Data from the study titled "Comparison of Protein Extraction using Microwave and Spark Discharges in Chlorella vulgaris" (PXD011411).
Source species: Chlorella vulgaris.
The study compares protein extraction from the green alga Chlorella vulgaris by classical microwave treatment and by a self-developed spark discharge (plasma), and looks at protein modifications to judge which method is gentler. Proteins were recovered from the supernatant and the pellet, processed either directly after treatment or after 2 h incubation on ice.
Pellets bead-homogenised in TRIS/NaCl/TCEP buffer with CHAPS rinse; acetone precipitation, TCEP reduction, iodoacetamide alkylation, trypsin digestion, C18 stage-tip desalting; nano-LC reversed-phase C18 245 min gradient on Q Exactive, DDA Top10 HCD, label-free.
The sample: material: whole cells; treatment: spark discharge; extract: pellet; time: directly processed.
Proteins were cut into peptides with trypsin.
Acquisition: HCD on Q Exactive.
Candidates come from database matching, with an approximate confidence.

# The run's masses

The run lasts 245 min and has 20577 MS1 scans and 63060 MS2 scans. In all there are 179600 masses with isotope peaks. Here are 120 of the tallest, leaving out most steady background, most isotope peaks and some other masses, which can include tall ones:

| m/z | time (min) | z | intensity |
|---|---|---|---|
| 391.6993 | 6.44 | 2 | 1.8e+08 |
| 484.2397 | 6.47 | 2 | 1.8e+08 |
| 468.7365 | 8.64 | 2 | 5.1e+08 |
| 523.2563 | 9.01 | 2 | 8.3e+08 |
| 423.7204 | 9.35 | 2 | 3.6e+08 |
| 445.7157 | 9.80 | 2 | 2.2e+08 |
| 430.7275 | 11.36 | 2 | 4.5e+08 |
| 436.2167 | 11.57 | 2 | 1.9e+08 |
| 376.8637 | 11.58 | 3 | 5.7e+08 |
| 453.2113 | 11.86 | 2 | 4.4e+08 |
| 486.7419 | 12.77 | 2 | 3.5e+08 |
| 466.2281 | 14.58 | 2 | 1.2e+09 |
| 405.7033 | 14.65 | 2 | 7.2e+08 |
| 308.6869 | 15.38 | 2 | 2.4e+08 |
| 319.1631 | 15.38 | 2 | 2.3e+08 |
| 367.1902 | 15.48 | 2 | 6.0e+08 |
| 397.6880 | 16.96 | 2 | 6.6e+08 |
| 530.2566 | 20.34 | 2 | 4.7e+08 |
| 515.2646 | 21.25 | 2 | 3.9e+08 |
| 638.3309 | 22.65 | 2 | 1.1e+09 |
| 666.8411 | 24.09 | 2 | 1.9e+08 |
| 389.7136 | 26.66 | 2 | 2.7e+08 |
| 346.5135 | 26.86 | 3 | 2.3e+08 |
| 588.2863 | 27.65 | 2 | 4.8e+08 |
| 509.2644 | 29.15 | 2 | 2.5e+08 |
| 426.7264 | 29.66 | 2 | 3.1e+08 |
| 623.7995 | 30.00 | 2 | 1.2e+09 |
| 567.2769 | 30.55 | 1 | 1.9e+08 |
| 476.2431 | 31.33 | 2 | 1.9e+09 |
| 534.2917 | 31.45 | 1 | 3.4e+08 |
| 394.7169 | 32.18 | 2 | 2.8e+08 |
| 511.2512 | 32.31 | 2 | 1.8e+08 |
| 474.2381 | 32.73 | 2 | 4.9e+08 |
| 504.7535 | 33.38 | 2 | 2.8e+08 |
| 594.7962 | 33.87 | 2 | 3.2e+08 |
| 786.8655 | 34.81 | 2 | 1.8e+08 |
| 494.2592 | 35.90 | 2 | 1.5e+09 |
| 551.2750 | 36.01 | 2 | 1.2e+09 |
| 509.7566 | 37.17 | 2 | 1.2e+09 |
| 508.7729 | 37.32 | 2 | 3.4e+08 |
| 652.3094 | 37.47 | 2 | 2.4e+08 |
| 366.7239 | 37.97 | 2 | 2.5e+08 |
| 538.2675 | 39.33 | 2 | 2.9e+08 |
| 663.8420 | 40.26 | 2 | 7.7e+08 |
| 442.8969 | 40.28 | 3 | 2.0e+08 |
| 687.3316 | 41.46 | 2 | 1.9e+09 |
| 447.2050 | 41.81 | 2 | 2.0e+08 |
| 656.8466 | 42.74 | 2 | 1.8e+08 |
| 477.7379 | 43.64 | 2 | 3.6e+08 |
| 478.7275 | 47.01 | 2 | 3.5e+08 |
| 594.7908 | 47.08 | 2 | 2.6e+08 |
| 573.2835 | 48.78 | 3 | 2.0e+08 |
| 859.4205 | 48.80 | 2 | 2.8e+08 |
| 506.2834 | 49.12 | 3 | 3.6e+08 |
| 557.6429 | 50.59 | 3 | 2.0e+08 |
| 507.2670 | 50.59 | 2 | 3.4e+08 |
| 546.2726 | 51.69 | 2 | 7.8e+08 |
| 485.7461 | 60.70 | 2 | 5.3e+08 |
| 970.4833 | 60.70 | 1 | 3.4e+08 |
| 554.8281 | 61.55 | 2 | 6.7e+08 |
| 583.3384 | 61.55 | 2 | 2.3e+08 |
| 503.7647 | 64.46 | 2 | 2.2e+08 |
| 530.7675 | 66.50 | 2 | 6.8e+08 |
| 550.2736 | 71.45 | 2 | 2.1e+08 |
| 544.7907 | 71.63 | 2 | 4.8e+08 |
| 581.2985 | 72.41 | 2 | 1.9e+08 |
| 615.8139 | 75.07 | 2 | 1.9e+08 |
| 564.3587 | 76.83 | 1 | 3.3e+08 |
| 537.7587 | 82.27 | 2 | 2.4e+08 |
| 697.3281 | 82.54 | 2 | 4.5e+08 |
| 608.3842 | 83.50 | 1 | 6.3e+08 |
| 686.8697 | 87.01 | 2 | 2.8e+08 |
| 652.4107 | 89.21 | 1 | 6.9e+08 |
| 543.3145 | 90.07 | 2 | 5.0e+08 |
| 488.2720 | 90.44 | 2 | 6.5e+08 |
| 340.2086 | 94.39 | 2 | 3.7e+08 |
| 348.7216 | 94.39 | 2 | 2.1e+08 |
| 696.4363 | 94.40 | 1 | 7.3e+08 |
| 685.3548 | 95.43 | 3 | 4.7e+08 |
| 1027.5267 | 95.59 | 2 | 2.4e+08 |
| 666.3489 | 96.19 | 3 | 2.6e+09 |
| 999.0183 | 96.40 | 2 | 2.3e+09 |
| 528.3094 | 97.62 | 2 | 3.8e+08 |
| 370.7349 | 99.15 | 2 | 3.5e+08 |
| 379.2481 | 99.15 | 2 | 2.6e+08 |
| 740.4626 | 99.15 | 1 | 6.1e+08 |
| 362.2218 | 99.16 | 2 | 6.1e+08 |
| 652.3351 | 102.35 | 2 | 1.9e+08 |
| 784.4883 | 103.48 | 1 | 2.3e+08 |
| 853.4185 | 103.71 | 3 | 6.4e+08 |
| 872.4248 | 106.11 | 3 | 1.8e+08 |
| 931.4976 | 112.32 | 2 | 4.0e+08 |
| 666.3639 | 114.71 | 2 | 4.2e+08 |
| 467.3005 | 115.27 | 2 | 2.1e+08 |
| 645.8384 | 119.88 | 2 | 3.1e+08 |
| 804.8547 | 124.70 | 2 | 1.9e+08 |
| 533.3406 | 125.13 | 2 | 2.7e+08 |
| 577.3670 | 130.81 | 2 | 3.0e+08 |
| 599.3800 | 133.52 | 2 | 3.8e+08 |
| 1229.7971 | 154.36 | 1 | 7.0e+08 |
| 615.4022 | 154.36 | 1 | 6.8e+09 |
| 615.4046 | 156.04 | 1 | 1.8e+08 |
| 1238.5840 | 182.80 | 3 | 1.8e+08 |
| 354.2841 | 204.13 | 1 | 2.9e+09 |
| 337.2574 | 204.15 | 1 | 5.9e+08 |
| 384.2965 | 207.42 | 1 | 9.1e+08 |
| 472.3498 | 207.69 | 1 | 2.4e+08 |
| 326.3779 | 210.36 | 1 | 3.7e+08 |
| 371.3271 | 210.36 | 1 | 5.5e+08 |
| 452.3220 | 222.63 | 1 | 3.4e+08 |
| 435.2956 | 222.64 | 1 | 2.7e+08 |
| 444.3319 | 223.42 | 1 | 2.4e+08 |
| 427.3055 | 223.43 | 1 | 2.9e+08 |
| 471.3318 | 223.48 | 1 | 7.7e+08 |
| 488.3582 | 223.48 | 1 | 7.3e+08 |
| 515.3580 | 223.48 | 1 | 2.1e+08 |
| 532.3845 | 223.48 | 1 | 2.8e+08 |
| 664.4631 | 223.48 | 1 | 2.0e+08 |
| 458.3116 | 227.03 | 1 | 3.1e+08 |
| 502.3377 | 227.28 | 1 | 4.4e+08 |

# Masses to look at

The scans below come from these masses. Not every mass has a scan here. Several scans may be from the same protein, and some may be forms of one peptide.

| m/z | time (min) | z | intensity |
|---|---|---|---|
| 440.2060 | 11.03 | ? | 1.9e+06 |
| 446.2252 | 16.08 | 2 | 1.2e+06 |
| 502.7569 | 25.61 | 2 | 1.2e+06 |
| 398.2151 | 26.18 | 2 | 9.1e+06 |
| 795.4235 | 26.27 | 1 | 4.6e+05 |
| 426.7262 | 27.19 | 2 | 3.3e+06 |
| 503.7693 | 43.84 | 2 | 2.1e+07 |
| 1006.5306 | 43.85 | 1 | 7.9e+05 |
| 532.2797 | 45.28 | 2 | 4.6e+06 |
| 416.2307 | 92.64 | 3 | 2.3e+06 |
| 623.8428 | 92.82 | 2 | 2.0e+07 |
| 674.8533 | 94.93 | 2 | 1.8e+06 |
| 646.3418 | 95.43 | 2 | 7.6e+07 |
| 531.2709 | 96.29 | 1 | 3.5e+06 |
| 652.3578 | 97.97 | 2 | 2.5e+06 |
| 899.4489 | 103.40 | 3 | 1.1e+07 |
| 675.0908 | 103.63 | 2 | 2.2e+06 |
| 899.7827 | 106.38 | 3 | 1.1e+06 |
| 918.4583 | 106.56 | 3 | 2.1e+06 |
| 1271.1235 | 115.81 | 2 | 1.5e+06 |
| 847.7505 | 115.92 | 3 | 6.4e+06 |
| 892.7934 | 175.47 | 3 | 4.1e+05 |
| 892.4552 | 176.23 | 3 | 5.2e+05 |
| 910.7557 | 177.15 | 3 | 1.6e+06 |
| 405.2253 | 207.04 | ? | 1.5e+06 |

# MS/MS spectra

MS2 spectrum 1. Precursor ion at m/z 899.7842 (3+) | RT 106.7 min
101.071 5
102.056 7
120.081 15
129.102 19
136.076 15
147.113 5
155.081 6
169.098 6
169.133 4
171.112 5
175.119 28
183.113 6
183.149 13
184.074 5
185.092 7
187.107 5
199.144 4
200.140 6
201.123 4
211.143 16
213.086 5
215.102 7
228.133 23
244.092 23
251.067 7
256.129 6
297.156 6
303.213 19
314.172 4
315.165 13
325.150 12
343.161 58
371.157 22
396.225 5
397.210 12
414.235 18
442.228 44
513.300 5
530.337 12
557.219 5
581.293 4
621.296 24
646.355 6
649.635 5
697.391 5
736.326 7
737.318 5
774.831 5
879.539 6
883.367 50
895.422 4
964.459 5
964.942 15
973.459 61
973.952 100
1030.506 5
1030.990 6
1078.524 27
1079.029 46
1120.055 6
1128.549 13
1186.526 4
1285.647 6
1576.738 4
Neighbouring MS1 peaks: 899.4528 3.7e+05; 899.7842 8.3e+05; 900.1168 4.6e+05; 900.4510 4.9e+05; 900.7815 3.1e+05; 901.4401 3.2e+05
Ions assigned: 175.119 y1 +R, 303.213 y2 +K, 646.355 y5 +DLN[+0.9840], 1576.738 y14, 973.952 y18^2+, 1030.506 y19^2+ +L, 1079.029 y20^2+ +P, 1128.549 y21^2+ +V, 215.102 b2 +VD, 343.161 b4 +AG, 442.228 b5 +V, 315.165 y5-NH3^2+, 964.942 y18-H2O^2+, 1120.055 y21-NH3^2+, 325.150 b4-H2O, 187.107 a2, 414.235 a5, 155.081 int(PG), 171.112 int(GI), 183.149 int(PL-CO), 199.144 int(VV), 211.143 int(PL), 228.133 int(AGV), 244.092 int(DAG), 256.129 int(PGT), 371.157 int(PGTD), 557.219 int(PGTDGE), 581.293 int(PLPGTD), 101.071 imm Q, 102.056 imm E
Matches:
- VDAGVVPLPGTDGETETQGIDDLN[+0.9840]KR: 0.45
- VDAGVVPLPGTDGETETQ[+0.9840]GIDDLNKR: 0.20
- VDAGVVPLPGTDGETETQGIDDLNKR via the M+1 peak: 0.15
- something unlisted: 0.20
From: Fructose-bisphosphate aldolase (D9Q98_009791, A0A9D4TF04), if the peptide is right

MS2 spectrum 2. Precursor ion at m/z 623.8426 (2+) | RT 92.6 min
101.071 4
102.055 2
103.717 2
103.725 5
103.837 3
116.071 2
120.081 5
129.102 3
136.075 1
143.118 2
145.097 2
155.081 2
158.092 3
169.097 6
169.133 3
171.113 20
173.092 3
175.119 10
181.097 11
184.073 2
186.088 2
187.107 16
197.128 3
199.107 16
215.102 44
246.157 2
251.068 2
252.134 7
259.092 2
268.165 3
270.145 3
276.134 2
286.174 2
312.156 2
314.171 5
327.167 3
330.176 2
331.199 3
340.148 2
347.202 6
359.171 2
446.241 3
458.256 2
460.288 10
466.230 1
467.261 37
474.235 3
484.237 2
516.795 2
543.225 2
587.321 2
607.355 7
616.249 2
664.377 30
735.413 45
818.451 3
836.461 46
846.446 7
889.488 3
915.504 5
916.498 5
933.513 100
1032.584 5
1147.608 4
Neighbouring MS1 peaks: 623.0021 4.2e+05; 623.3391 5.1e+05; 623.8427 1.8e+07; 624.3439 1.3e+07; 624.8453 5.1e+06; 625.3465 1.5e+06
Ions assigned: 175.119 y1 +R, 246.157 y2 +A, 347.202 y3 +T, 460.288 y4 +L, 607.355 y5 +F, 664.377 y6 +G, 735.413 y7 +A, 836.461 y8 +T, 933.513 y9 +P, 467.261 y9^2+, 1032.584 y10 +V, 516.795 y10^2+, 1147.608 y11 +D, 215.102 b2 +VD, 314.171 b3 +V, 158.092 y1-NH3, 330.176 y3-NH3, 818.451 y8-H2O, 915.504 y9-H2O, 458.256 y9-H2O^2+, 187.107 a2, 286.174 a3, 145.097 int(TA-CO), 155.081 int(TA-H2O), 169.133 int(VP-CO), 171.113 int(PT-CO), 173.092 int(TA), 181.097 int(PT-H2O), 197.128 int(VP), 199.107 int(PT), 252.134 int(PTA-H2O), 270.145 int(PTA), 276.134 int(AGF), 312.156 int(DVP), 327.167 int(PTAG), 474.235 int(PTAGF), 587.321 int(PTAGFL), 120.081 imm F
Matches:
- VDVPTAGFLTAR: 0.99
From: Fructose-bisphosphate aldolase (D9Q98_009791, A0A9D4TF04)

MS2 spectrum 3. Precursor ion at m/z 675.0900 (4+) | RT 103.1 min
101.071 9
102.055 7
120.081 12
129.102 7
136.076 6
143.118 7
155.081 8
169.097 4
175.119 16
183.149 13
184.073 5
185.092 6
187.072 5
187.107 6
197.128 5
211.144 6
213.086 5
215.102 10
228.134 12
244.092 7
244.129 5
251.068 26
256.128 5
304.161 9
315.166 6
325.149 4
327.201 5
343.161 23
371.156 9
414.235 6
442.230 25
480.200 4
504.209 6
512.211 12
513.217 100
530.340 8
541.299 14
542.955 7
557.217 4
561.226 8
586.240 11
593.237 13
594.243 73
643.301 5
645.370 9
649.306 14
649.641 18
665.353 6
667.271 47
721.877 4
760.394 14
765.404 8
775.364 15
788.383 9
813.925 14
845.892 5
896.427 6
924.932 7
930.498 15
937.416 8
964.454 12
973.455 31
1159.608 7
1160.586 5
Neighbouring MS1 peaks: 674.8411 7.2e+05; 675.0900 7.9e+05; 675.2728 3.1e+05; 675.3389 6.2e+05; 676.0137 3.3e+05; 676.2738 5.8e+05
Ions assigned: 175.119 y1 +R, 530.340 y4 +LNK, 645.370 y5 +D, 760.394 y6 +D, 930.498 y8 +GI, 1159.608 y10 +TQ, 788.383 y14^2+, 845.892 y15^2+ +D, 896.427 y16^2+ +T, 924.932 y17^2+ +G, 973.455 y18^2+ +P, 649.306 y18^3+, 215.102 b2 +VD, 343.161 b4 +AG, 442.230 b5 +V, 541.299 b6 +V, 964.454 y18-H2O^2+, 325.149 b4-H2O, 1160.586 b13-H2O, 187.107 a2, 315.166 a4, 414.235 a5, 228.134 int(AGV), 244.092 int(DAG), 256.128 int(PGT), 327.201 int(AGVV), 371.156 int(PGTD), 557.217 int(PGTDGE), 101.071 imm Q, 102.055 imm E, 649.641 y18^3+ isotope
Matches:
- VDAGVVPLPGTDGETETQGIDDLNKR via the M+1 peak: 0.99
From: Fructose-bisphosphate aldolase (D9Q98_009791, A0A9D4TF04)

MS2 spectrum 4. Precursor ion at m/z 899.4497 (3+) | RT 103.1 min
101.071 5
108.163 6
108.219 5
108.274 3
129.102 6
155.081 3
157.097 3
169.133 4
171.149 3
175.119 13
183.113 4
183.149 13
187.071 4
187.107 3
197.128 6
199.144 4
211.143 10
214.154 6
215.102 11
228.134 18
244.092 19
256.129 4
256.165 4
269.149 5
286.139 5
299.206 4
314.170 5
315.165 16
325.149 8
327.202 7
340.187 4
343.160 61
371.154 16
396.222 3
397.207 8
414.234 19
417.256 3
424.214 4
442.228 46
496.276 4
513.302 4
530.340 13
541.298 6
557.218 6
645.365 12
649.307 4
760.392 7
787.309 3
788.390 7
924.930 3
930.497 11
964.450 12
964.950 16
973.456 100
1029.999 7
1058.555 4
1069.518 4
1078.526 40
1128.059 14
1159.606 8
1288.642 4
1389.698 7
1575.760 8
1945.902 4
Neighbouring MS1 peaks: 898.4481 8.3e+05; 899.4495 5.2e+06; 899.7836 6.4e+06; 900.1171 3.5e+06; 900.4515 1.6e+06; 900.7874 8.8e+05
Ions assigned: 175.119 y1 +R, 417.256 y3 +NK, 530.340 y4 +L, 645.365 y5 +D, 760.392 y6 +D, 930.497 y8 +GI, 1058.555 y9 +Q, 1159.606 y10 +T, 1288.642 y11 +E, 1389.698 y12 +T, 1575.760 y14 +GE, 788.390 y14^2+, 924.930 y17^2+ +GTD, 1945.902 y18 +P, 973.456 y18^2+, 1029.999 y19^2+ +L, 1078.526 y20^2+ +P, 1128.059 y21^2+ +V, 215.102 b2 +VD, 286.139 b3 +A, 343.160 b4 +G, 442.228 b5 +V, 541.298 b6 +V, 964.450 y18-H2O^2+, 964.950 y18-NH3^2+, 1069.518 y20-H2O^2+, 325.149 b4-H2O, 424.214 b5-H2O, 187.107 a2, 315.165 a4, 414.234 a5, 513.302 a6, 129.102 int(GV-CO), 155.081 int(PG), 157.097 int(GV), 169.133 int(VP-CO), 171.149 int(VV-CO), 183.149 int(PL-CO), 187.071 int(DA), 197.128 int(VP), 199.144 int(VV), 211.143 int(PL), 228.134 int(LN), 244.092 int(DAG), 256.129 int(PGT), 256.165 int(GVV), 327.202 int(AGVV), 371.154 int(PGTD), 557.218 int(PGTDGE), 101.071 imm Q
Matches:
- VDAGVVPLPGTDGETETQGIDDLNKR: 0.99
From: Fructose-bisphosphate aldolase (D9Q98_009791, A0A9D4TF04)

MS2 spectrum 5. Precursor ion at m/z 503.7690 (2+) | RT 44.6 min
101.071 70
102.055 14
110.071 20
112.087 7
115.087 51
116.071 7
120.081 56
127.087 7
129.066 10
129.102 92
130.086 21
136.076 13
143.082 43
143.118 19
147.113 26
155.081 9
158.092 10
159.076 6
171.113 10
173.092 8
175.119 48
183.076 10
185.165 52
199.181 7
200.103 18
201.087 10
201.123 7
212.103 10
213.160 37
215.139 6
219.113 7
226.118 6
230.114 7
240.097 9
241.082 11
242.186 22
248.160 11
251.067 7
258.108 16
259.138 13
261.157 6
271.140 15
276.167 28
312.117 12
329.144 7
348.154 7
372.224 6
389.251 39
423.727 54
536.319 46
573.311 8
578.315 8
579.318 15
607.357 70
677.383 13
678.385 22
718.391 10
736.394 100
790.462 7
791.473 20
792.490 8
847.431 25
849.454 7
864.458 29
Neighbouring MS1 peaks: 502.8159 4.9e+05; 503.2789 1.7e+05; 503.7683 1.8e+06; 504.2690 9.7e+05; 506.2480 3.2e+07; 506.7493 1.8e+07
Ions assigned: 175.119 y1 +R, 276.167 y2 +T, 389.251 y3 +L, 536.319 y4 +F, 607.357 y5 +A, 736.394 y6 +E, 864.458 y7 +Q, 143.082 b2 +AA, 271.140 b3 +Q, 158.092 y1-NH3, 259.138 y2-NH3, 372.224 y3-NH3, 718.391 y6-H2O, 847.431 y7-NH3, 423.727 y7-H2O^2+, 115.087 a2, 173.092 int(EA-CO), 183.076 int(EA-H2O), 200.103 int(AQ), 201.087 int(EA), 215.139 int(LT), 219.113 int(AF), 230.114 int(QE-CO), 240.097 int(QE-H2O), 258.108 int(QE), 329.144 int(AQE), 348.154 int(EAF), 101.071 imm Q, 102.055 imm E, 112.087 imm R-NH3, 120.081 imm F
Matches:
- AAQEAFLTR: 0.99
From: Fructose-bisphosphate aldolase (D9Q98_009791, A0A9D4TF04)

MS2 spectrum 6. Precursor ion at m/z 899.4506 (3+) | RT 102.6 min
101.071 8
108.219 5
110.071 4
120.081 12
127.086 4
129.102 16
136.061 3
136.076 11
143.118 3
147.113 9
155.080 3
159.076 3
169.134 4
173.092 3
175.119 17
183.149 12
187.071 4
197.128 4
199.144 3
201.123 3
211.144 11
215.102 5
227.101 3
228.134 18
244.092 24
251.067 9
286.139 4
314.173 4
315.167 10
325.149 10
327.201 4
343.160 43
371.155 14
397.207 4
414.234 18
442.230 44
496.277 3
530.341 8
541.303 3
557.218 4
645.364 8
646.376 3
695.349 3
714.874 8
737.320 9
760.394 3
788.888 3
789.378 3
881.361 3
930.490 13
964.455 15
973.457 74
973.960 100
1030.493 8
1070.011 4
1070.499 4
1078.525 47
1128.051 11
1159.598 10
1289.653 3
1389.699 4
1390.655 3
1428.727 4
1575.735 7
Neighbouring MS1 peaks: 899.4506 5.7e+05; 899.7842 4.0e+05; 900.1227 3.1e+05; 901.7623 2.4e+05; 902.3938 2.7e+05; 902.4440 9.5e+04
The same precursor as scan 4. Recurring here: scan 4's y6, y8, y10, y12, y14, y18^2+, y20^2+ and y21^2+.
Ions assigned: 175.119 y1 +R, 530.341 y4 +LNK, 645.364 y5 +D, 760.394 y6 +D, 930.490 y8 +GI, 1159.598 y10 +TQ, 1389.699 y12 +TE, 695.349 y12^2+, 1575.735 y14 +GE, 973.457 y18^2+, 1078.525 y20^2+ +PL, 1128.051 y21^2+ +V, 215.102 b2 +VD, 286.139 b3 +A, 343.160 b4 +G, 442.230 b5 +V, 541.303 b6 +V, 964.455 y18-H2O^2+, 1070.011 y20-NH3^2+, 325.149 b4-H2O, 1289.653 b14-H2O, 315.167 a4, 414.234 a5, 127.086 int(PG-CO), 155.080 int(PG), 159.076 int(GT), 169.134 int(VP-CO), 183.149 int(PL-CO), 187.071 int(DA), 197.128 int(VP), 199.144 int(VV), 211.144 int(PL), 228.134 int(LN), 244.092 int(DAG), 327.201 int(AGVV), 371.155 int(PGTD), 557.218 int(PGTDGE), 101.071 imm Q, 973.960 y18^2+ isotope
Matches:
- VDAGVVPLPGTDGETETQGIDDLNKR: 0.99
From: Fructose-bisphosphate aldolase (D9Q98_009791, A0A9D4TF04)

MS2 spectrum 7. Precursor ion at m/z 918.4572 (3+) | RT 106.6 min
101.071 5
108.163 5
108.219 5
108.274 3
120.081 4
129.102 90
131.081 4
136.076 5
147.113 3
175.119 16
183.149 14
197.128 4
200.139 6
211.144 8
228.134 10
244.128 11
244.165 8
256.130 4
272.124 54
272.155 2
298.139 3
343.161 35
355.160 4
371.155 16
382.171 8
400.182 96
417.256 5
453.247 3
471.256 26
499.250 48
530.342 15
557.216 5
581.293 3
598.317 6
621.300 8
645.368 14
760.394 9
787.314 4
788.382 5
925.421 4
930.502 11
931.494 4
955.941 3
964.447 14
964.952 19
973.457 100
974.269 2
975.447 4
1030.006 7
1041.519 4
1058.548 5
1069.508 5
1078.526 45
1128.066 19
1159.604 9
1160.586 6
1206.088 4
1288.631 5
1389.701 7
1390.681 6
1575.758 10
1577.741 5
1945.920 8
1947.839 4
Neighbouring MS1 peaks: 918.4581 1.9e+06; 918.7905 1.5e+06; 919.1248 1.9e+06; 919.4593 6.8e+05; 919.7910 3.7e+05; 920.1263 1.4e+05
Relative to scan 6, the neutral mass is about 57.02 Da heavier. The peaks in common include that scan's y6, y8, y10, y12, y14, y18^2+, y20^2+ and y21^2+. Moved by the same mass: scan 6's b2 to 272.124, b3 to 343.161, b4 to 400.182, b5 to 499.250, b6 to 598.317.
Ions assigned: 175.119 y1 +R, 417.256 y3 +NK, 530.342 y4 +L, 645.368 y5 +D, 760.394 y6 +D, 930.502 y8 +GI, 1058.548 y9 +Q, 1159.604 y10 +T, 1389.701 y12 +TE, 1575.758 y14 +GE, 788.382 y14^2+, 1945.920 y18, 973.457 y18^2+, 1030.006 y19^2+ +L, 1078.526 y20^2+ +P, 1128.066 y21^2+ +V, 272.124 b2 +[+57.0215]-VD, 343.161 b3 +A, 400.182 b4 +G, 499.250 b5 +V, 598.317 b6 +V, 1041.519 y9-NH3, 964.447 y18-H2O^2+, 964.952 y18-NH3^2+, 1069.508 y20-H2O^2+, 382.171 b4-H2O, 1160.586 b12-H2O, 129.102 a1, 244.128 a2, 471.256 a5, 183.149 int(PL-CO), 197.128 int(VP), 200.139 int(LN-CO), 211.144 int(PL), 228.134 int(LN), 256.130 int(PGT), 371.155 int(PGTD), 557.216 int(PGTDGE), 581.293 int(PLPGTD), 101.071 imm Q
Matches:
- [+57.0215]-VDAGVVPLPGTDGETETQGIDDLNKR: 0.70
- something unlisted: 0.30
From: Fructose-bisphosphate aldolase (D9Q98_009791, A0A9D4TF04), if the peptide is right

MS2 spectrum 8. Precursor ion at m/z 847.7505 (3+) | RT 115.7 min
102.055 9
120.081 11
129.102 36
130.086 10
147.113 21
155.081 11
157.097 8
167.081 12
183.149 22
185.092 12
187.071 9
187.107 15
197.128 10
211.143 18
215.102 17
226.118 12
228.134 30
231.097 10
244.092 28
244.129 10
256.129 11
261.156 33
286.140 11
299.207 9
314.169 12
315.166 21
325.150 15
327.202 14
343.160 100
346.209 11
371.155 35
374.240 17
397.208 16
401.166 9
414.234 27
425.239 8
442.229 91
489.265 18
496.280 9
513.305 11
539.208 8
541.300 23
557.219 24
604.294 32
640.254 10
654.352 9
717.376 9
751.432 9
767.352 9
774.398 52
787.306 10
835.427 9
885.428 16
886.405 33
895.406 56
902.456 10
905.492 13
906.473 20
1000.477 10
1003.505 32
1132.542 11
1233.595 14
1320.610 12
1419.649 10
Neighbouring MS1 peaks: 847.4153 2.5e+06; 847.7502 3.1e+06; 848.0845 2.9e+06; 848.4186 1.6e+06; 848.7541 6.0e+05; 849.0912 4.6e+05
Ions assigned: 147.113 y1 +K, 261.156 y2 +N, 374.240 y3 +L, 489.265 y4 +D, 604.294 y5 +D, 717.376 y6 +I, 774.398 y7 +G, 902.456 y8 +Q, 1003.505 y9 +T, 1132.542 y10 +E, 1233.595 y11 +T, 1419.649 y13 +GE, 895.406 y17^2+, 1000.477 y19^2+ +PL, 215.102 b2 +VD, 286.140 b3 +A, 343.160 b4 +G, 442.229 b5 +V, 541.300 b6 +V, 751.432 b8 +PL, 129.102 y1-H2O, 130.086 y1-NH3, 244.129 y2-NH3, 885.428 y8-NH3, 886.405 y17-H2O^2+, 325.150 b4-H2O, 187.107 a2, 315.166 a4, 414.234 a5, 513.305 a6, 155.081 int(PG), 157.097 int(GV), 183.149 int(PL-CO), 187.071 int(DA), 197.128 int(VP), 211.143 int(PL), 228.134 int(LN), 231.097 int(ET), 244.092 int(DAG), 256.129 int(PGT), 327.202 int(AGVV), 371.155 int(PGTD), 401.166 int(GIDD), 557.219 int(PGTDGE), 102.055 imm E
Matches:
- VDAGVVPLPGTDGETETQGIDDLNK via the M+1 peak: 0.99
From: Fructose-bisphosphate aldolase (D9Q98_009791, A0A9D4TF04)

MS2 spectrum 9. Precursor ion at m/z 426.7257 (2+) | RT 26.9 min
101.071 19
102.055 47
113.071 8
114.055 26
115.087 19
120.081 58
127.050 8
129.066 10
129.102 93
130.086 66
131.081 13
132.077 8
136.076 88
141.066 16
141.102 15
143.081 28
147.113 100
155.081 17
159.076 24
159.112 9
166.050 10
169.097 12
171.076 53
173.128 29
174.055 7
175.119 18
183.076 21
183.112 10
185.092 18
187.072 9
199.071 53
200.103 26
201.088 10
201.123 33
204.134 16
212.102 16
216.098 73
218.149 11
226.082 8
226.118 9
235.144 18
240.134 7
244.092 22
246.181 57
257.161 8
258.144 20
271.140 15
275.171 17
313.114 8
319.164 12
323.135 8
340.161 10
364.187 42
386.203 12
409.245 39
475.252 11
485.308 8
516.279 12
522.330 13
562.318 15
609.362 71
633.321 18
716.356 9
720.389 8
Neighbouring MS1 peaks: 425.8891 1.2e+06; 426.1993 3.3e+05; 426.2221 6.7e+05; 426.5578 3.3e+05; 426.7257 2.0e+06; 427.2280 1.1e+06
Ions assigned: 147.113 y1 +K, 246.181 y2 +V, 409.245 y3 +Y, 522.330 y4 +L, 609.362 y5 +S, 244.092 b2 +[+57.0215]-GE, 129.102 y1-H2O, 130.086 y1-NH3, 720.389 y6-H2O, 226.082 b2-H2O, 313.114 b3-H2O, 216.098 a2, 364.187 int(SLY), 102.055 imm E, 136.076 imm Y
Matches:
- [+57.0215]-GESLYVK: 0.65
- something unlisted: 0.35
From: Fructose-bisphosphate aldolase (D9Q98_009791, A0A9D4TF04), if the peptide is right

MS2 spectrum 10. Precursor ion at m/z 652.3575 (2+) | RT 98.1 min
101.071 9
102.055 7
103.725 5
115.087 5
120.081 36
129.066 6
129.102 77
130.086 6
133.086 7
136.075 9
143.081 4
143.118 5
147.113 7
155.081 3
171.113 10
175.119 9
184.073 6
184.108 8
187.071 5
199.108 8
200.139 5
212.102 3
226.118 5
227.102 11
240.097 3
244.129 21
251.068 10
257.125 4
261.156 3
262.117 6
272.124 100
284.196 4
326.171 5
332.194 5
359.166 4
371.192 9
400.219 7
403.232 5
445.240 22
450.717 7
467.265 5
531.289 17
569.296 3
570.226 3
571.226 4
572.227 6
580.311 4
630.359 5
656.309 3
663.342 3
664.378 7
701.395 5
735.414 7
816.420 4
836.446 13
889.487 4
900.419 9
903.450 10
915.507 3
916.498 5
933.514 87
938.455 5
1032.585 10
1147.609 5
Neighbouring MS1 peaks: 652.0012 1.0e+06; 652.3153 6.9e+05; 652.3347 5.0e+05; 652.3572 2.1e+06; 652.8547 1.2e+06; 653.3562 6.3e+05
Against scan 2, this peptide measures about 57.03 Da heavier. Shared peaks include scan 2's y1, y6, y7, y9, y9^2+, y10 and y11. Moved by the same mass: scan 2's b3 to 371.192.
Ions assigned: 175.119 y1 +R, 664.378 y6, 735.414 y7 +A, 933.514 y9 +PT, 467.265 y9^2+, 1032.585 y10 +V, 1147.609 y11 +D, 272.124 b2 +[+57.0215]-VD, 371.192 b3 +V, 569.296 b5 +PT, 915.507 y9-H2O, 129.102 a1, 244.129 a2, 101.071 int(AG-CO), 129.066 int(AG), 171.113 int(PT-CO), 199.108 int(PT), 120.081 imm F
Matches:
- [+57.0215]-VDVPTAGFLTAR: 0.85
- something unlisted: 0.15
From: Fructose-bisphosphate aldolase (D9Q98_009791, A0A9D4TF04)

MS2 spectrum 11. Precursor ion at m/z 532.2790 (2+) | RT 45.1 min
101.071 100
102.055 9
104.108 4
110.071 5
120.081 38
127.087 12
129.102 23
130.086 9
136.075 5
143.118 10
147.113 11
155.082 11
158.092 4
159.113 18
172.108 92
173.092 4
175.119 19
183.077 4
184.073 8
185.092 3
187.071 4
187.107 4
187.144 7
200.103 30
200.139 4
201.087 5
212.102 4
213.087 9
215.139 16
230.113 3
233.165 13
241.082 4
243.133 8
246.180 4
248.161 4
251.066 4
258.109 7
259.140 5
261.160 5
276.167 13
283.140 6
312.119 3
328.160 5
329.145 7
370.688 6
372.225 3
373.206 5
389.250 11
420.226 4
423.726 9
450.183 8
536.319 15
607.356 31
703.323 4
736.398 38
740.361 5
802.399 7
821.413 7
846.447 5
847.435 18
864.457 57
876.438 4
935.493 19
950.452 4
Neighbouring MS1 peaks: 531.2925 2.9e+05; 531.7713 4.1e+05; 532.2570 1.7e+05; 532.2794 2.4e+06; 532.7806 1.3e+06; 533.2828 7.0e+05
Compared with scan 5, this peptide measures about 57.02 Da heavier. The peaks in common include that scan's y1, y2, y3, y4, y5, y6 and y7. Shifted by that mass: scan 5's b2 to 200.103, b3 to 328.160.
Ions assigned: 175.119 y1 +R, 276.167 y2 +T, 389.250 y3 +L, 536.319 y4 +F, 607.356 y5 +A, 736.398 y6 +E, 864.457 y7 +Q, 935.493 y8 +A, 200.103 b2 +[+57.0215]-AA, 328.160 b3 +Q, 158.092 y1-NH3, 259.140 y2-NH3, 372.225 y3-NH3, 846.447 y7-H2O, 847.435 y7-NH3, 423.726 y7-H2O^2+, 101.071 a1, 172.108 a2, 173.092 int(EA-CO), 183.077 int(EA-H2O), 187.144 int(LT-CO), 201.087 int(EA), 215.139 int(LT), 230.113 int(QE-CO), 233.165 int(FL-CO), 258.109 int(QE), 261.160 int(FL), 329.145 int(AQE), 102.055 imm E, 120.081 imm F
Matches:
- [+57.0215]-AAQEAFLTR: 0.85
- something unlisted: 0.15
From: Fructose-bisphosphate aldolase (D9Q98_009791, A0A9D4TF04)

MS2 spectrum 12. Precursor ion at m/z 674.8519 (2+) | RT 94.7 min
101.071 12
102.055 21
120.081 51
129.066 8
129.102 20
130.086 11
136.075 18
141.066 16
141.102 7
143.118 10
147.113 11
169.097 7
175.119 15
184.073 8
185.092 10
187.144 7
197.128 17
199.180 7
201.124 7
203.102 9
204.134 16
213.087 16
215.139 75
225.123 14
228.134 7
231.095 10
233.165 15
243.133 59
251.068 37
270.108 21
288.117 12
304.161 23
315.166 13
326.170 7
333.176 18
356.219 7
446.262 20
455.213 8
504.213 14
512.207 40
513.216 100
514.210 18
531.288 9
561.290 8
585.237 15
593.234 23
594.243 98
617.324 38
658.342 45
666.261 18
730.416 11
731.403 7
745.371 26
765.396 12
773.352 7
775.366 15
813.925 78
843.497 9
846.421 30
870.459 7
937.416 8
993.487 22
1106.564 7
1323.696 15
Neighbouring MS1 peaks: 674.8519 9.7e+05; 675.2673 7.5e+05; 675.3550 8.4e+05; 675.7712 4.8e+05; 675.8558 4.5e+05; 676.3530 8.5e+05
Ions assigned: 147.113 y1 +K, 333.176 y2 +E[+57.0215], 446.262 y3 +I, 561.290 y4 +D, 658.342 y5 +P, 745.371 y6 +S, 846.421 y7 +T, 993.487 y8 +F, 1106.564 y9 +L, 243.133 b2 +EL, 356.219 b3 +L, 129.102 y1-H2O, 130.086 y1-NH3, 315.166 y2-H2O, 225.123 b2-H2O, 102.055 a1, 215.139 a2, 326.170 int(PDI), 120.081 imm F
Matches:
- ELLFTSPDIE[+57.0215]K: 0.75
- something unlisted: 0.25
From: Fructose-bisphosphate aldolase (D9Q98_009791, A0A9D4TF04), if the peptide is right

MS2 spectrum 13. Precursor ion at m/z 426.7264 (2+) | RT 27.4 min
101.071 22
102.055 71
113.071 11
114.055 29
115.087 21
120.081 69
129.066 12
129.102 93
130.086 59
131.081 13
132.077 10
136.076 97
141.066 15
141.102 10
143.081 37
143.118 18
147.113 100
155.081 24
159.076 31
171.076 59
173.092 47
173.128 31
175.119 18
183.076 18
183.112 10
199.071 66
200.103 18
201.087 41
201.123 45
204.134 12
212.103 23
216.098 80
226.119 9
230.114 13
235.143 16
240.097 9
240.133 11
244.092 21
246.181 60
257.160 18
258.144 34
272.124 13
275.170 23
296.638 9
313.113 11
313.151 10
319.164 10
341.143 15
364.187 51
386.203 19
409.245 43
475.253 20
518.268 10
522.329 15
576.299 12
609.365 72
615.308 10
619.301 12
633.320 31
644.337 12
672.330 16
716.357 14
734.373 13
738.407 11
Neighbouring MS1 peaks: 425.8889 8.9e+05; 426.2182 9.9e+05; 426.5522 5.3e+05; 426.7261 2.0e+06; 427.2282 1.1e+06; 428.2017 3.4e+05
Ions assigned: 147.113 y1 +K, 246.181 y2 +V, 409.245 y3 +Y, 522.329 y4 +L, 609.365 y5 +S, 738.407 y6 +E, 244.092 b2 +[+57.0215]-GE, 129.102 y1-H2O, 130.086 y1-NH3, 313.113 b3-H2O, 216.098 a2, 364.187 int(SLY), 102.055 imm E, 136.076 imm Y
Matches:
- [+57.0215]-GESLYVK: 0.80
- something unlisted: 0.20
From: Fructose-bisphosphate aldolase (D9Q98_009791, A0A9D4TF04), if the peptide is right

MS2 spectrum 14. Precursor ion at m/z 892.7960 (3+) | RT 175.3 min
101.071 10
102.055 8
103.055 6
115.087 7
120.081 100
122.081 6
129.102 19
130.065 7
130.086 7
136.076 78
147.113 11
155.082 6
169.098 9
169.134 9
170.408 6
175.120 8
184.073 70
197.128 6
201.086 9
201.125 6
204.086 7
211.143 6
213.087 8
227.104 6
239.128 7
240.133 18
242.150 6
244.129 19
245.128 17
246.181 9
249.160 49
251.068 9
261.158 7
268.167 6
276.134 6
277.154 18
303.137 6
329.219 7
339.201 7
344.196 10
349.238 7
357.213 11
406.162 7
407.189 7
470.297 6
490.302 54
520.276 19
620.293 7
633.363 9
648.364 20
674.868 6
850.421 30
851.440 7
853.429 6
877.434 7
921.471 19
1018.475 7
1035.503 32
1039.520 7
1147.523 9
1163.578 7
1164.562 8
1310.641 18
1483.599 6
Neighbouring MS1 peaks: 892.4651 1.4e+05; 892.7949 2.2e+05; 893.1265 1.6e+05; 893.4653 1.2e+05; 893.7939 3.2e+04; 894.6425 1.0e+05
Ions assigned: 147.113 y1 +K, 246.181 y2 +V, 197.128 y3^2+ +F, 490.302 y4 +P, 648.364 y6 +GT, 850.421 y8 +SD, 921.471 y9 +A, 1035.503 y10 +N, 1163.578 y11 +Q, 1310.641 y12 +F, 277.154 b2 +YI, 520.276 b5 +SGV, 633.363 b6 +I, 129.102 y1-H2O, 130.086 y1-NH3, 1018.475 y10-NH3, 249.160 a2, 201.125 int(IS), 244.129 int(SGV), 245.128 int(PF), 261.158 int(LF), 276.134 int(FQ), 344.196 int(PFV), 357.213 int(ISGV), 406.162 int(FEE), 101.071 imm Q, 102.055 imm E, 120.081 imm F, 136.076 imm Y
Matches:
- YISGVILFEETLFQNASDGTPFVK via the M+1 peak: 0.99
From: Fructose-bisphosphate aldolase (D9Q98_009791, A0A9D4TF04)

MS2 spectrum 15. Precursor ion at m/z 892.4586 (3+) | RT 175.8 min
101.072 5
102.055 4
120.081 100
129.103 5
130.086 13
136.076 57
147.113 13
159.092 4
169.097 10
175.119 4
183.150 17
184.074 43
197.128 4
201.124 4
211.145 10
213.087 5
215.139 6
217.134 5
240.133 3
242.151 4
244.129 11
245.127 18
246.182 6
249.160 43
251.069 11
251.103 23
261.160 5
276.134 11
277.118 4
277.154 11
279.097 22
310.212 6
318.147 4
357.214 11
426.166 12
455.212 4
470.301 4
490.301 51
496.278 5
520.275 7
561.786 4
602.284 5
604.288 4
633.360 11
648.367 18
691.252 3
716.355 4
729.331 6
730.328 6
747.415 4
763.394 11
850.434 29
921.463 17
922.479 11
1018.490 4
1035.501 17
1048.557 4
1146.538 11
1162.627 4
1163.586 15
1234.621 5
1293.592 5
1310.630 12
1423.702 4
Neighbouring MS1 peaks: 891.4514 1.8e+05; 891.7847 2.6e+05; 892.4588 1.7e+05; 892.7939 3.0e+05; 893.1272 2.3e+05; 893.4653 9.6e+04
Ions assigned: 147.113 y1 +K, 246.182 y2 +V, 197.128 y3^2+ +F, 490.301 y4 +P, 648.367 y6 +GT, 763.394 y7 +D, 850.434 y8 +S, 921.463 y9 +A, 1035.501 y10 +N, 1310.630 y12 +FQ, 1423.702 y13 +L, 277.154 b2 +YI, 520.275 b5 +SGV, 633.360 b6 +I, 129.103 y1-H2O, 130.086 y1-NH3, 1018.490 y10-NH3, 1146.538 y11-NH3, 1293.592 y12-NH3, 1234.621 b11-H2O, 249.160 a2, 201.124 int(IS), 215.139 int(TL), 217.134 int(PF-CO), 244.129 int(SGV), 245.127 int(PF), 261.160 int(LF), 276.134 int(FQ), 277.118 int(FE), 357.214 int(ISGV), 101.072 imm Q, 102.055 imm E, 120.081 imm F, 136.076 imm Y
Matches:
- YISGVILFEETLFQNASDGTPFVK: 0.99
From: Fructose-bisphosphate aldolase (D9Q98_009791, A0A9D4TF04)

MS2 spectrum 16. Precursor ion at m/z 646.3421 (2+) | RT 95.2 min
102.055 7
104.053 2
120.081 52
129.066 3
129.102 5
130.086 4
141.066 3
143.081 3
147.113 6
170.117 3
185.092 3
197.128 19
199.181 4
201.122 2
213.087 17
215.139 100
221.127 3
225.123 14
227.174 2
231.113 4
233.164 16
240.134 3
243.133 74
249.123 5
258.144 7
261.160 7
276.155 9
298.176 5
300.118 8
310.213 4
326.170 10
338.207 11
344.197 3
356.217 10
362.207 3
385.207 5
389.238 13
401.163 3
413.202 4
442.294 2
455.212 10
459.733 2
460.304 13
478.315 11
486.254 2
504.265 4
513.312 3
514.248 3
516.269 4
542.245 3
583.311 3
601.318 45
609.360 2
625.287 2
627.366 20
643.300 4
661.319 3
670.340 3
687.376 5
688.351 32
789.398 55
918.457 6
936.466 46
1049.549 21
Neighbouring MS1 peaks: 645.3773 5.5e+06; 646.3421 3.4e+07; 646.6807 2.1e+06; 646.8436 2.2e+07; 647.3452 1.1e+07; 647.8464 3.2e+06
Ions assigned: 147.113 y1 +K, 276.155 y2 +E, 389.238 y3 +I, 504.265 y4 +D, 601.318 y5 +P, 688.351 y6 +S, 789.398 y7 +T, 936.466 y8 +F, 1049.549 y9 +L, 243.133 b2 +EL, 356.217 b3 +L, 129.102 y1-H2O, 130.086 y1-NH3, 258.144 y2-H2O, 486.254 y4-H2O, 583.311 y5-H2O, 670.340 y6-H2O, 918.457 y8-H2O, 459.733 y8-H2O^2+, 516.269 y9-H2O^2+, 225.123 b2-H2O, 338.207 b3-H2O, 102.055 a1, 215.139 a2, 185.092 int(SP), 199.181 int(LL-CO), 213.087 int(PD), 221.127 int(FT-CO), 227.174 int(LL), 231.113 int(FT-H2O), 233.164 int(LF-CO), 249.123 int(FT), 261.160 int(LF), 300.118 int(SPD), 326.170 int(PDI), 344.197 int(LFT-H2O), 362.207 int(LFT), 401.163 int(TSPD), 413.202 int(SPDI), 455.212 int(PDIE), 120.081 imm F
Matches:
- ELLFTSPDIEK: 0.99
From: Fructose-bisphosphate aldolase (D9Q98_009791, A0A9D4TF04)

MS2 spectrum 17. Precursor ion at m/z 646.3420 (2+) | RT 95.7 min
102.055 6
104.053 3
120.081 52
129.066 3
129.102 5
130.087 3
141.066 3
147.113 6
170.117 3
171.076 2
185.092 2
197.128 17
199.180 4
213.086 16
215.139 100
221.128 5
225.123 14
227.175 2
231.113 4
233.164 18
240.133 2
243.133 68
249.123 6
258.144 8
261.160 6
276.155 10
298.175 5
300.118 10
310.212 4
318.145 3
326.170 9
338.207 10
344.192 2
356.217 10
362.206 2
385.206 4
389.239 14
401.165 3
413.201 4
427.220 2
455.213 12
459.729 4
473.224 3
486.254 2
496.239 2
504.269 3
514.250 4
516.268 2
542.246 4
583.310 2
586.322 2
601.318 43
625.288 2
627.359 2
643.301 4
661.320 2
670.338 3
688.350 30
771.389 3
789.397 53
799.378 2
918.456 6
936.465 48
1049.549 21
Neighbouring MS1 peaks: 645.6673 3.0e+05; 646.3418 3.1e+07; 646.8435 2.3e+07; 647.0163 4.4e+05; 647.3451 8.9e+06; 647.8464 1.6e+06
The same precursor as scan 16. Recurring here: scan 16's y2, y3, y4, y5, y6, y7, y8 and y9.
Ions assigned: 147.113 y1 +K, 276.155 y2 +E, 389.239 y3 +I, 504.269 y4 +D, 601.318 y5 +P, 688.350 y6 +S, 789.397 y7 +T, 936.465 y8 +F, 1049.549 y9 +L, 243.133 b2 +EL, 356.217 b3 +L, 129.102 y1-H2O, 130.087 y1-NH3, 258.144 y2-H2O, 486.254 y4-H2O, 583.310 y5-H2O, 670.338 y6-H2O, 771.389 y7-H2O, 918.456 y8-H2O, 459.729 y8-H2O^2+, 516.268 y9-H2O^2+, 225.123 b2-H2O, 338.207 b3-H2O, 586.322 b5-H2O, 102.055 a1, 215.139 a2, 185.092 int(SP), 199.180 int(LL-CO), 213.086 int(PD), 221.128 int(FT-CO), 227.175 int(LL), 231.113 int(FT-H2O), 233.164 int(LF-CO), 249.123 int(FT), 261.160 int(LF), 300.118 int(SPD), 326.170 int(PDI), 362.206 int(LFT), 401.165 int(TSPD), 413.201 int(SPDI), 455.213 int(PDIE), 120.081 imm F
Matches:
- ELLFTSPDIEK: 0.99
From: Fructose-bisphosphate aldolase (D9Q98_009791, A0A9D4TF04)

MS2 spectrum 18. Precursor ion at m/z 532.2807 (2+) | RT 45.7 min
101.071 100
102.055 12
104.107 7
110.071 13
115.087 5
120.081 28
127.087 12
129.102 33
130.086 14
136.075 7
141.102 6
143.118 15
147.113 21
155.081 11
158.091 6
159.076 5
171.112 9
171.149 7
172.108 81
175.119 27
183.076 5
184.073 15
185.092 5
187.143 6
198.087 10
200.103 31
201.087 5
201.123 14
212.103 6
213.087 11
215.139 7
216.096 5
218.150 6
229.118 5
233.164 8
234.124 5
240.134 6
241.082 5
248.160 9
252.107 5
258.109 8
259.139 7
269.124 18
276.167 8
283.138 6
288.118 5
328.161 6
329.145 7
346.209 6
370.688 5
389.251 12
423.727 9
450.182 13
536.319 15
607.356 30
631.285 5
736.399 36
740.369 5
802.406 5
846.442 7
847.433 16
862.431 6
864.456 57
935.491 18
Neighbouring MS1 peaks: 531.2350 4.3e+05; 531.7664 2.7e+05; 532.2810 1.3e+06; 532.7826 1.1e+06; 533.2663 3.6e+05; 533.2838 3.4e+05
Same precursor as scan 11. Recurring here: scan 11's y1, y2, y3, y4, y5, y6, y7 and y8.
Ions assigned: 175.119 y1 +R, 276.167 y2 +T, 389.251 y3 +L, 536.319 y4 +F, 607.356 y5 +A, 736.399 y6 +E, 864.456 y7 +Q, 935.491 y8 +A, 200.103 b2 +[+57.0215]-AA, 328.161 b3 +Q, 158.091 y1-NH3, 259.139 y2-NH3, 846.442 y7-H2O, 847.433 y7-NH3, 423.727 y7-H2O^2+, 101.071 a1, 172.108 a2, 183.076 int(EA-H2O), 187.143 int(LT-CO), 201.087 int(EA), 215.139 int(LT), 258.109 int(QE), 329.145 int(AQE), 102.055 imm E, 120.081 imm F
Matches:
- [+57.0215]-AAQEAFLTR: 0.85
- something unlisted: 0.15
From: Fructose-bisphosphate aldolase (D9Q98_009791, A0A9D4TF04)

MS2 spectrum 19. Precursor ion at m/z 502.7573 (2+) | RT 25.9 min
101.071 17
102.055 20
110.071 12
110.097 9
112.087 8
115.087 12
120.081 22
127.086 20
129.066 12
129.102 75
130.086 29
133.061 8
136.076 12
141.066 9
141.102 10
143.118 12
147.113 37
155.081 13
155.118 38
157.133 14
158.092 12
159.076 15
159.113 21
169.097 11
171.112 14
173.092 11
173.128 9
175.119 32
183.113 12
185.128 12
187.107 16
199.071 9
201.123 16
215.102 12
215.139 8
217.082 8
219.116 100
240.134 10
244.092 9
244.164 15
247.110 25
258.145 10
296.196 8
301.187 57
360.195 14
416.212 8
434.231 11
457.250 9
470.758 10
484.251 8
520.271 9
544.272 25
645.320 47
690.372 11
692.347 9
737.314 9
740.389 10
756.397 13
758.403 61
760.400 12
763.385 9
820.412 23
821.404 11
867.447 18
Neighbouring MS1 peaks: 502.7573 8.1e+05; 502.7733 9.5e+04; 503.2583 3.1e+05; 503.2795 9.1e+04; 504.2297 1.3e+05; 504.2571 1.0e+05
Ions assigned: 147.113 y1 +K, 244.164 y2 +P, 301.187 y3 +G, 416.212 y4 +D, 544.272 y6 +GA, 645.320 y7 +T, 758.403 y8 +L, 247.110 b2 +M[+15.9949]V, 360.195 b3 +L, 129.102 y1-H2O, 130.086 y1-NH3, 740.389 y8-H2O, 183.113 b2-CH4SO, 296.196 b3-CH4SO, 219.116 a2, 470.758 prec-CH4SO^2+, 244.092 int(GAD)
Matches:
- M[+15.9949]VLTGADGPK: 0.99
From: Fructose-bisphosphate aldolase (D9Q98_009791, A0A9D4TF04)

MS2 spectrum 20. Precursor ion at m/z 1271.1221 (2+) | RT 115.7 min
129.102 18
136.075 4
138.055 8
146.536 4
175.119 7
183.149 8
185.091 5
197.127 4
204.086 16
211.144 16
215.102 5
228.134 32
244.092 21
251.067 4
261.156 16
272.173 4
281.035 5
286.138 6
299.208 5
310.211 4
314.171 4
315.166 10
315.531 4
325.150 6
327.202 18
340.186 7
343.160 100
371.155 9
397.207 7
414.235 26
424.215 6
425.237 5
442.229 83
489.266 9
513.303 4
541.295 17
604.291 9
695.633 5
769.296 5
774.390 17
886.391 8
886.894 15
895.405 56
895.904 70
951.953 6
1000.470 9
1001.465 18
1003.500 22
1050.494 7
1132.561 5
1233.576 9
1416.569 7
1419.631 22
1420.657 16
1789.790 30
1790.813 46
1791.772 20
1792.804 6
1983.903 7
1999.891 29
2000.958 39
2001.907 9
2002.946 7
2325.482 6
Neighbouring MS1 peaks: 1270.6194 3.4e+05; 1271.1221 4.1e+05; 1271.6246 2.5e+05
Ions assigned: 261.156 y2 +NK, 489.266 y4 +DL, 604.291 y5 +D, 774.390 y7 +GI, 1003.500 y9 +TQ, 1233.576 y11 +TE, 1789.790 y17, 895.405 y17^2+, 951.953 y18^2+ +L, 1000.470 y19^2+ +P, 215.102 b2 +VD, 286.138 b3 +A, 343.160 b4 +G, 442.229 b5 +V, 541.295 b6 +V, 129.102 y1-H2O, 886.391 y17-H2O^2+, 886.894 y17-NH3^2+, 325.150 b4-H2O, 424.215 b5-H2O, 315.166 a4, 414.235 a5, 513.303 a6, 183.149 int(PL-CO), 197.127 int(VP), 211.144 int(PL), 228.134 int(LN), 244.092 int(DAG), 310.211 int(VPL), 327.202 int(AGVV), 371.155 int(PGTD), 895.904 y17^2+ isotope
Matches:
- VDAGVVPLPGTDGETETQGIDDLNK via the M+1 peak: 0.99
From: Fructose-bisphosphate aldolase (D9Q98_009791, A0A9D4TF04)

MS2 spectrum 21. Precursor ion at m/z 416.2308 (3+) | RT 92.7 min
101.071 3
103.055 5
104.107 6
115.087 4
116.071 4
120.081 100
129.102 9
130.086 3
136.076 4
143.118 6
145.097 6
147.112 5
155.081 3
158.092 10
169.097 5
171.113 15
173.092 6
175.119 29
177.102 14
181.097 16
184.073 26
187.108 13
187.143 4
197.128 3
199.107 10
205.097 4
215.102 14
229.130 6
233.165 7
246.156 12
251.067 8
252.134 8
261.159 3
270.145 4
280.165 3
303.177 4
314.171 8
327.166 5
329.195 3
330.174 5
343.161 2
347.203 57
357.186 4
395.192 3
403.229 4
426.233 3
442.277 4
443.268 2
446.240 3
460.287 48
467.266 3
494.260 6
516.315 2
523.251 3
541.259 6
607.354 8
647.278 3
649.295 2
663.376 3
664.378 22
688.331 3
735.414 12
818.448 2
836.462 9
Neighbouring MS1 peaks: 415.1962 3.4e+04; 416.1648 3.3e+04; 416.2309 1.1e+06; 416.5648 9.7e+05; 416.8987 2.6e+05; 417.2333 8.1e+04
Same neutral mass as scan 2, in a different charge state and at about the same time. Shared peaks include that scan's y2, y3, y4, y5, y6, y7, y8 and y9^2+.
Ions assigned: 175.119 y1 +R, 246.156 y2 +A, 347.203 y3 +T, 460.287 y4 +L, 607.354 y5 +F, 664.378 y6 +G, 735.414 y7 +A, 836.462 y8 +T, 467.266 y9^2+ +P, 215.102 b2 +VD, 314.171 b3 +V, 158.092 y1-NH3, 229.130 y2-NH3, 329.195 y3-H2O, 330.174 y3-NH3, 442.277 y4-H2O, 818.448 y8-H2O, 494.260 b5-H2O, 187.108 a2, 145.097 int(TA-CO), 155.081 int(TA-H2O), 171.113 int(PT-CO), 173.092 int(TA), 177.102 int(GF-CO), 181.097 int(PT-H2O), 197.128 int(VP), 199.107 int(PT), 205.097 int(GF), 233.165 int(FL-CO), 252.134 int(PTA-H2O), 261.159 int(FL), 270.145 int(PTA), 327.166 int(PTAG), 120.081 imm F
Matches:
- VDVPTAGFLTAR: 0.99
From: Fructose-bisphosphate aldolase (D9Q98_009791, A0A9D4TF04)

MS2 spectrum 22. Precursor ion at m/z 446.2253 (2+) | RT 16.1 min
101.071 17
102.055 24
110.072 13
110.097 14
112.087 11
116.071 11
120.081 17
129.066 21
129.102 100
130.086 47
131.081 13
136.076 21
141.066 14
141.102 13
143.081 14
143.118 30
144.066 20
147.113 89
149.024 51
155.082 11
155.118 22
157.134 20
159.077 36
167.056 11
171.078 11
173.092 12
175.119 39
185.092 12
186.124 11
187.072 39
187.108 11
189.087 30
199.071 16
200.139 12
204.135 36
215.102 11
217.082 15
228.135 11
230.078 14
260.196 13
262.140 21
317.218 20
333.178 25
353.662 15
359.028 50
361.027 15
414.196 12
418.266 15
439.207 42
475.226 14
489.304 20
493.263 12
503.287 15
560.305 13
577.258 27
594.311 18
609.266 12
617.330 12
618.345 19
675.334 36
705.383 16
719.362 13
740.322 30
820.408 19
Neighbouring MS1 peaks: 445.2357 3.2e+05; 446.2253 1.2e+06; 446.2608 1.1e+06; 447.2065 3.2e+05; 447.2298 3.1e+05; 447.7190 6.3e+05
Ions assigned: 147.113 y1 +K, 204.135 y2 +G, 317.218 y3 +L, 418.266 y4 +T, 489.304 y5 +A, 618.345 y6 +E, 705.383 y7 +S, 820.408 y8 +N[+0.9840], 187.072 b2 +AN[+0.9840], 129.102 y1-H2O, 130.086 y1-NH3, 186.124 y2-H2O, 187.108 y2-NH3, 159.077 a2, 102.055 imm E
Matches:
- AN[+0.9840]SEATLGK: 0.99
From: Fructose-bisphosphate aldolase (D9Q98_009791, A0A9D4TF04)

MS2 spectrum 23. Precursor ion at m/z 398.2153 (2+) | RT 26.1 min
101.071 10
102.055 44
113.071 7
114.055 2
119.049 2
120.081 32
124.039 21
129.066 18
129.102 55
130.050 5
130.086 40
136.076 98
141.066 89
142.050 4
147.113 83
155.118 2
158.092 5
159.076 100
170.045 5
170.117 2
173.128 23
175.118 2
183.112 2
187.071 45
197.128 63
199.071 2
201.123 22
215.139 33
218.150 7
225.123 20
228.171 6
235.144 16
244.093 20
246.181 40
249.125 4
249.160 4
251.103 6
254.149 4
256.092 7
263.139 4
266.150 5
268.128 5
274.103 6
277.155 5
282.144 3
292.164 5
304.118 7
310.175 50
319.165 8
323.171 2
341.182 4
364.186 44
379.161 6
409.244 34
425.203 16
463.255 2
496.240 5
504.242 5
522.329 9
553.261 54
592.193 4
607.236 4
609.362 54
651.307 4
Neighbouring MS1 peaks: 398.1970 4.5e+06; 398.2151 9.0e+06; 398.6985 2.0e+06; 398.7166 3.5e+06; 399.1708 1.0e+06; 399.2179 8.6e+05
Ions assigned: 147.113 y1 +K, 246.181 y2 +V, 409.244 y3 +Y, 522.329 y4 +L, 609.362 y5 +S, 187.071 b2 +GE, 274.103 b3 +S, 129.102 y1-H2O, 130.086 y1-NH3, 228.171 y2-H2O, 256.092 b3-H2O, 159.076 a2, 364.186 int(SLY), 463.255 int(SLYV), 102.055 imm E, 136.076 imm Y
Matches:
- GESLYVK: 0.90
From: Fructose-bisphosphate aldolase (D9Q98_009791, A0A9D4TF04)

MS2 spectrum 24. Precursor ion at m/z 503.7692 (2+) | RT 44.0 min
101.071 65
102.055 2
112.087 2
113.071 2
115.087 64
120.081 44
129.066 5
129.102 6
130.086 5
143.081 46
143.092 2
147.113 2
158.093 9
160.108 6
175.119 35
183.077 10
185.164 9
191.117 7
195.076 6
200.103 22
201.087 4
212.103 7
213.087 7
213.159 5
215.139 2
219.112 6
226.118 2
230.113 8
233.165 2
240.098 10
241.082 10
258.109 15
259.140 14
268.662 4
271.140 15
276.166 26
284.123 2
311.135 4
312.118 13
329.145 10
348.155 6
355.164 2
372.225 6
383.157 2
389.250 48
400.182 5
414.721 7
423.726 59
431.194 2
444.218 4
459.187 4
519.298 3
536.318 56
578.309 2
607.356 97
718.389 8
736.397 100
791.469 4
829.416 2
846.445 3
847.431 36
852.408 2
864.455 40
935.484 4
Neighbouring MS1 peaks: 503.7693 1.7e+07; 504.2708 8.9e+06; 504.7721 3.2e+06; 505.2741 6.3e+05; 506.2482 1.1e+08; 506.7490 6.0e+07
Same precursor as scan 5. Shared peaks include scan 5's b3, y1, y2, y3, y4, y5, y6 and y7.
Ions assigned: 175.119 y1 +R, 276.166 y2 +T, 389.250 y3 +L, 536.318 y4 +F, 268.662 y4^2+, 607.356 y5 +A, 736.397 y6 +E, 864.455 y7 +Q, 935.484 y8 +A, 143.081 b2 +AA, 271.140 b3 +Q, 400.182 b4 +E, 158.093 y1-NH3, 259.140 y2-NH3, 372.225 y3-NH3, 718.389 y6-H2O, 846.445 y7-H2O, 847.431 y7-NH3, 423.726 y7-H2O^2+, 383.157 b4-NH3, 115.087 a2, 183.077 int(EA-H2O), 191.117 int(AF-CO), 200.103 int(AQ), 201.087 int(EA), 215.139 int(LT), 219.112 int(AF), 230.113 int(QE-CO), 240.098 int(QE-H2O), 258.109 int(QE), 311.135 int(AQE-H2O), 329.145 int(AQE), 348.155 int(EAF), 101.071 imm Q, 102.055 imm E, 112.087 imm R-NH3, 120.081 imm F
Matches:
- AAQEAFLTR: 0.99
From: Fructose-bisphosphate aldolase (D9Q98_009791, A0A9D4TF04)

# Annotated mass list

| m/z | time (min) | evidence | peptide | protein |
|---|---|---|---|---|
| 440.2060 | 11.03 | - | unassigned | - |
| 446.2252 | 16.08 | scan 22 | AN[+0.9840]SEATLGK | Fructose-bisphosphate aldolase (A0A9D4TF04) |
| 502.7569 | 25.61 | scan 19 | M[+15.9949]VLTGADGPK | Fructose-bisphosphate aldolase (A0A9D4TF04) |
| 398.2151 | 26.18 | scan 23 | GESLYVK | Fructose-bisphosphate aldolase (A0A9D4TF04) |
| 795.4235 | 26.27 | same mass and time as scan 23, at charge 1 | GESLYVK | Fructose-bisphosphate aldolase (A0A9D4TF04) |
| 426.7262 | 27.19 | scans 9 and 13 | [+57.0215]-GESLYVK (uncertain) | Fructose-bisphosphate aldolase (A0A9D4TF04), if the peptide is right |
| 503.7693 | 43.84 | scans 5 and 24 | AAQEAFLTR | Fructose-bisphosphate aldolase (A0A9D4TF04) |
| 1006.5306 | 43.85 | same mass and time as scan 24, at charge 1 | AAQEAFLTR | Fructose-bisphosphate aldolase (A0A9D4TF04) |
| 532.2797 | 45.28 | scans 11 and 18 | [+57.0215]-AAQEAFLTR | Fructose-bisphosphate aldolase (A0A9D4TF04) |
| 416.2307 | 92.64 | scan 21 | VDVPTAGFLTAR | Fructose-bisphosphate aldolase (A0A9D4TF04) |
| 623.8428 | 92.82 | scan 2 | VDVPTAGFLTAR | Fructose-bisphosphate aldolase (A0A9D4TF04) |
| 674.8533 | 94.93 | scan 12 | ELLFTSPDIE[+57.0215]K (uncertain) | Fructose-bisphosphate aldolase (A0A9D4TF04), if the peptide is right |
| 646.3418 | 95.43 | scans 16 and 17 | ELLFTSPDIEK | Fructose-bisphosphate aldolase (A0A9D4TF04) |
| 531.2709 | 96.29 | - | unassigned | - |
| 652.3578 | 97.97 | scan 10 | [+57.0215]-VDVPTAGFLTAR | Fructose-bisphosphate aldolase (A0A9D4TF04) |
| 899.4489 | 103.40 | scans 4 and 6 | VDAGVVPLPGTDGETETQGIDDLNKR | Fructose-bisphosphate aldolase (A0A9D4TF04) |
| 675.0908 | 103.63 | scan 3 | VDAGVVPLPGTDGETETQGIDDLNKR via the M+1 peak | Fructose-bisphosphate aldolase (A0A9D4TF04) |
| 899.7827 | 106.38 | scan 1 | VDAGVVPLPGTDGETETQGIDDLN[+0.9840]KR (only a guess) | Fructose-bisphosphate aldolase (A0A9D4TF04), if the peptide is right |
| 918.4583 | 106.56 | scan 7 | [+57.0215]-VDAGVVPLPGTDGETETQGIDDLNKR (uncertain) | Fructose-bisphosphate aldolase (A0A9D4TF04), if the peptide is right |
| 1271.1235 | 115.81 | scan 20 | VDAGVVPLPGTDGETETQGIDDLNK via the M+1 peak | Fructose-bisphosphate aldolase (A0A9D4TF04) |
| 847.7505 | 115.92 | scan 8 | VDAGVVPLPGTDGETETQGIDDLNK via the M+1 peak | Fructose-bisphosphate aldolase (A0A9D4TF04) |
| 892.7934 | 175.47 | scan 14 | YISGVILFEETLFQNASDGTPFVK via the M+1 peak | Fructose-bisphosphate aldolase (A0A9D4TF04) |
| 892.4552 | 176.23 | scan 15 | YISGVILFEETLFQNASDGTPFVK | Fructose-bisphosphate aldolase (A0A9D4TF04) |
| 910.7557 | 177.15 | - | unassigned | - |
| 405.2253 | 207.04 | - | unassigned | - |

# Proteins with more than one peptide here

- Scans 2, 3, 4, 5, 6, 8, 10, 11, 14, 15, 16, 17, 18, 19, 20, 21, 22, 23 and 24: 9 peptides of Fructose-bisphosphate aldolase (D9Q98_009791, A0A9D4TF04). These scans cover residues 62-96, 109-134, 233-254, 323-331, 334-342 and 349-355 of its 359 residues. Scans 1, 7, 9, 12 and 13 may belong here too.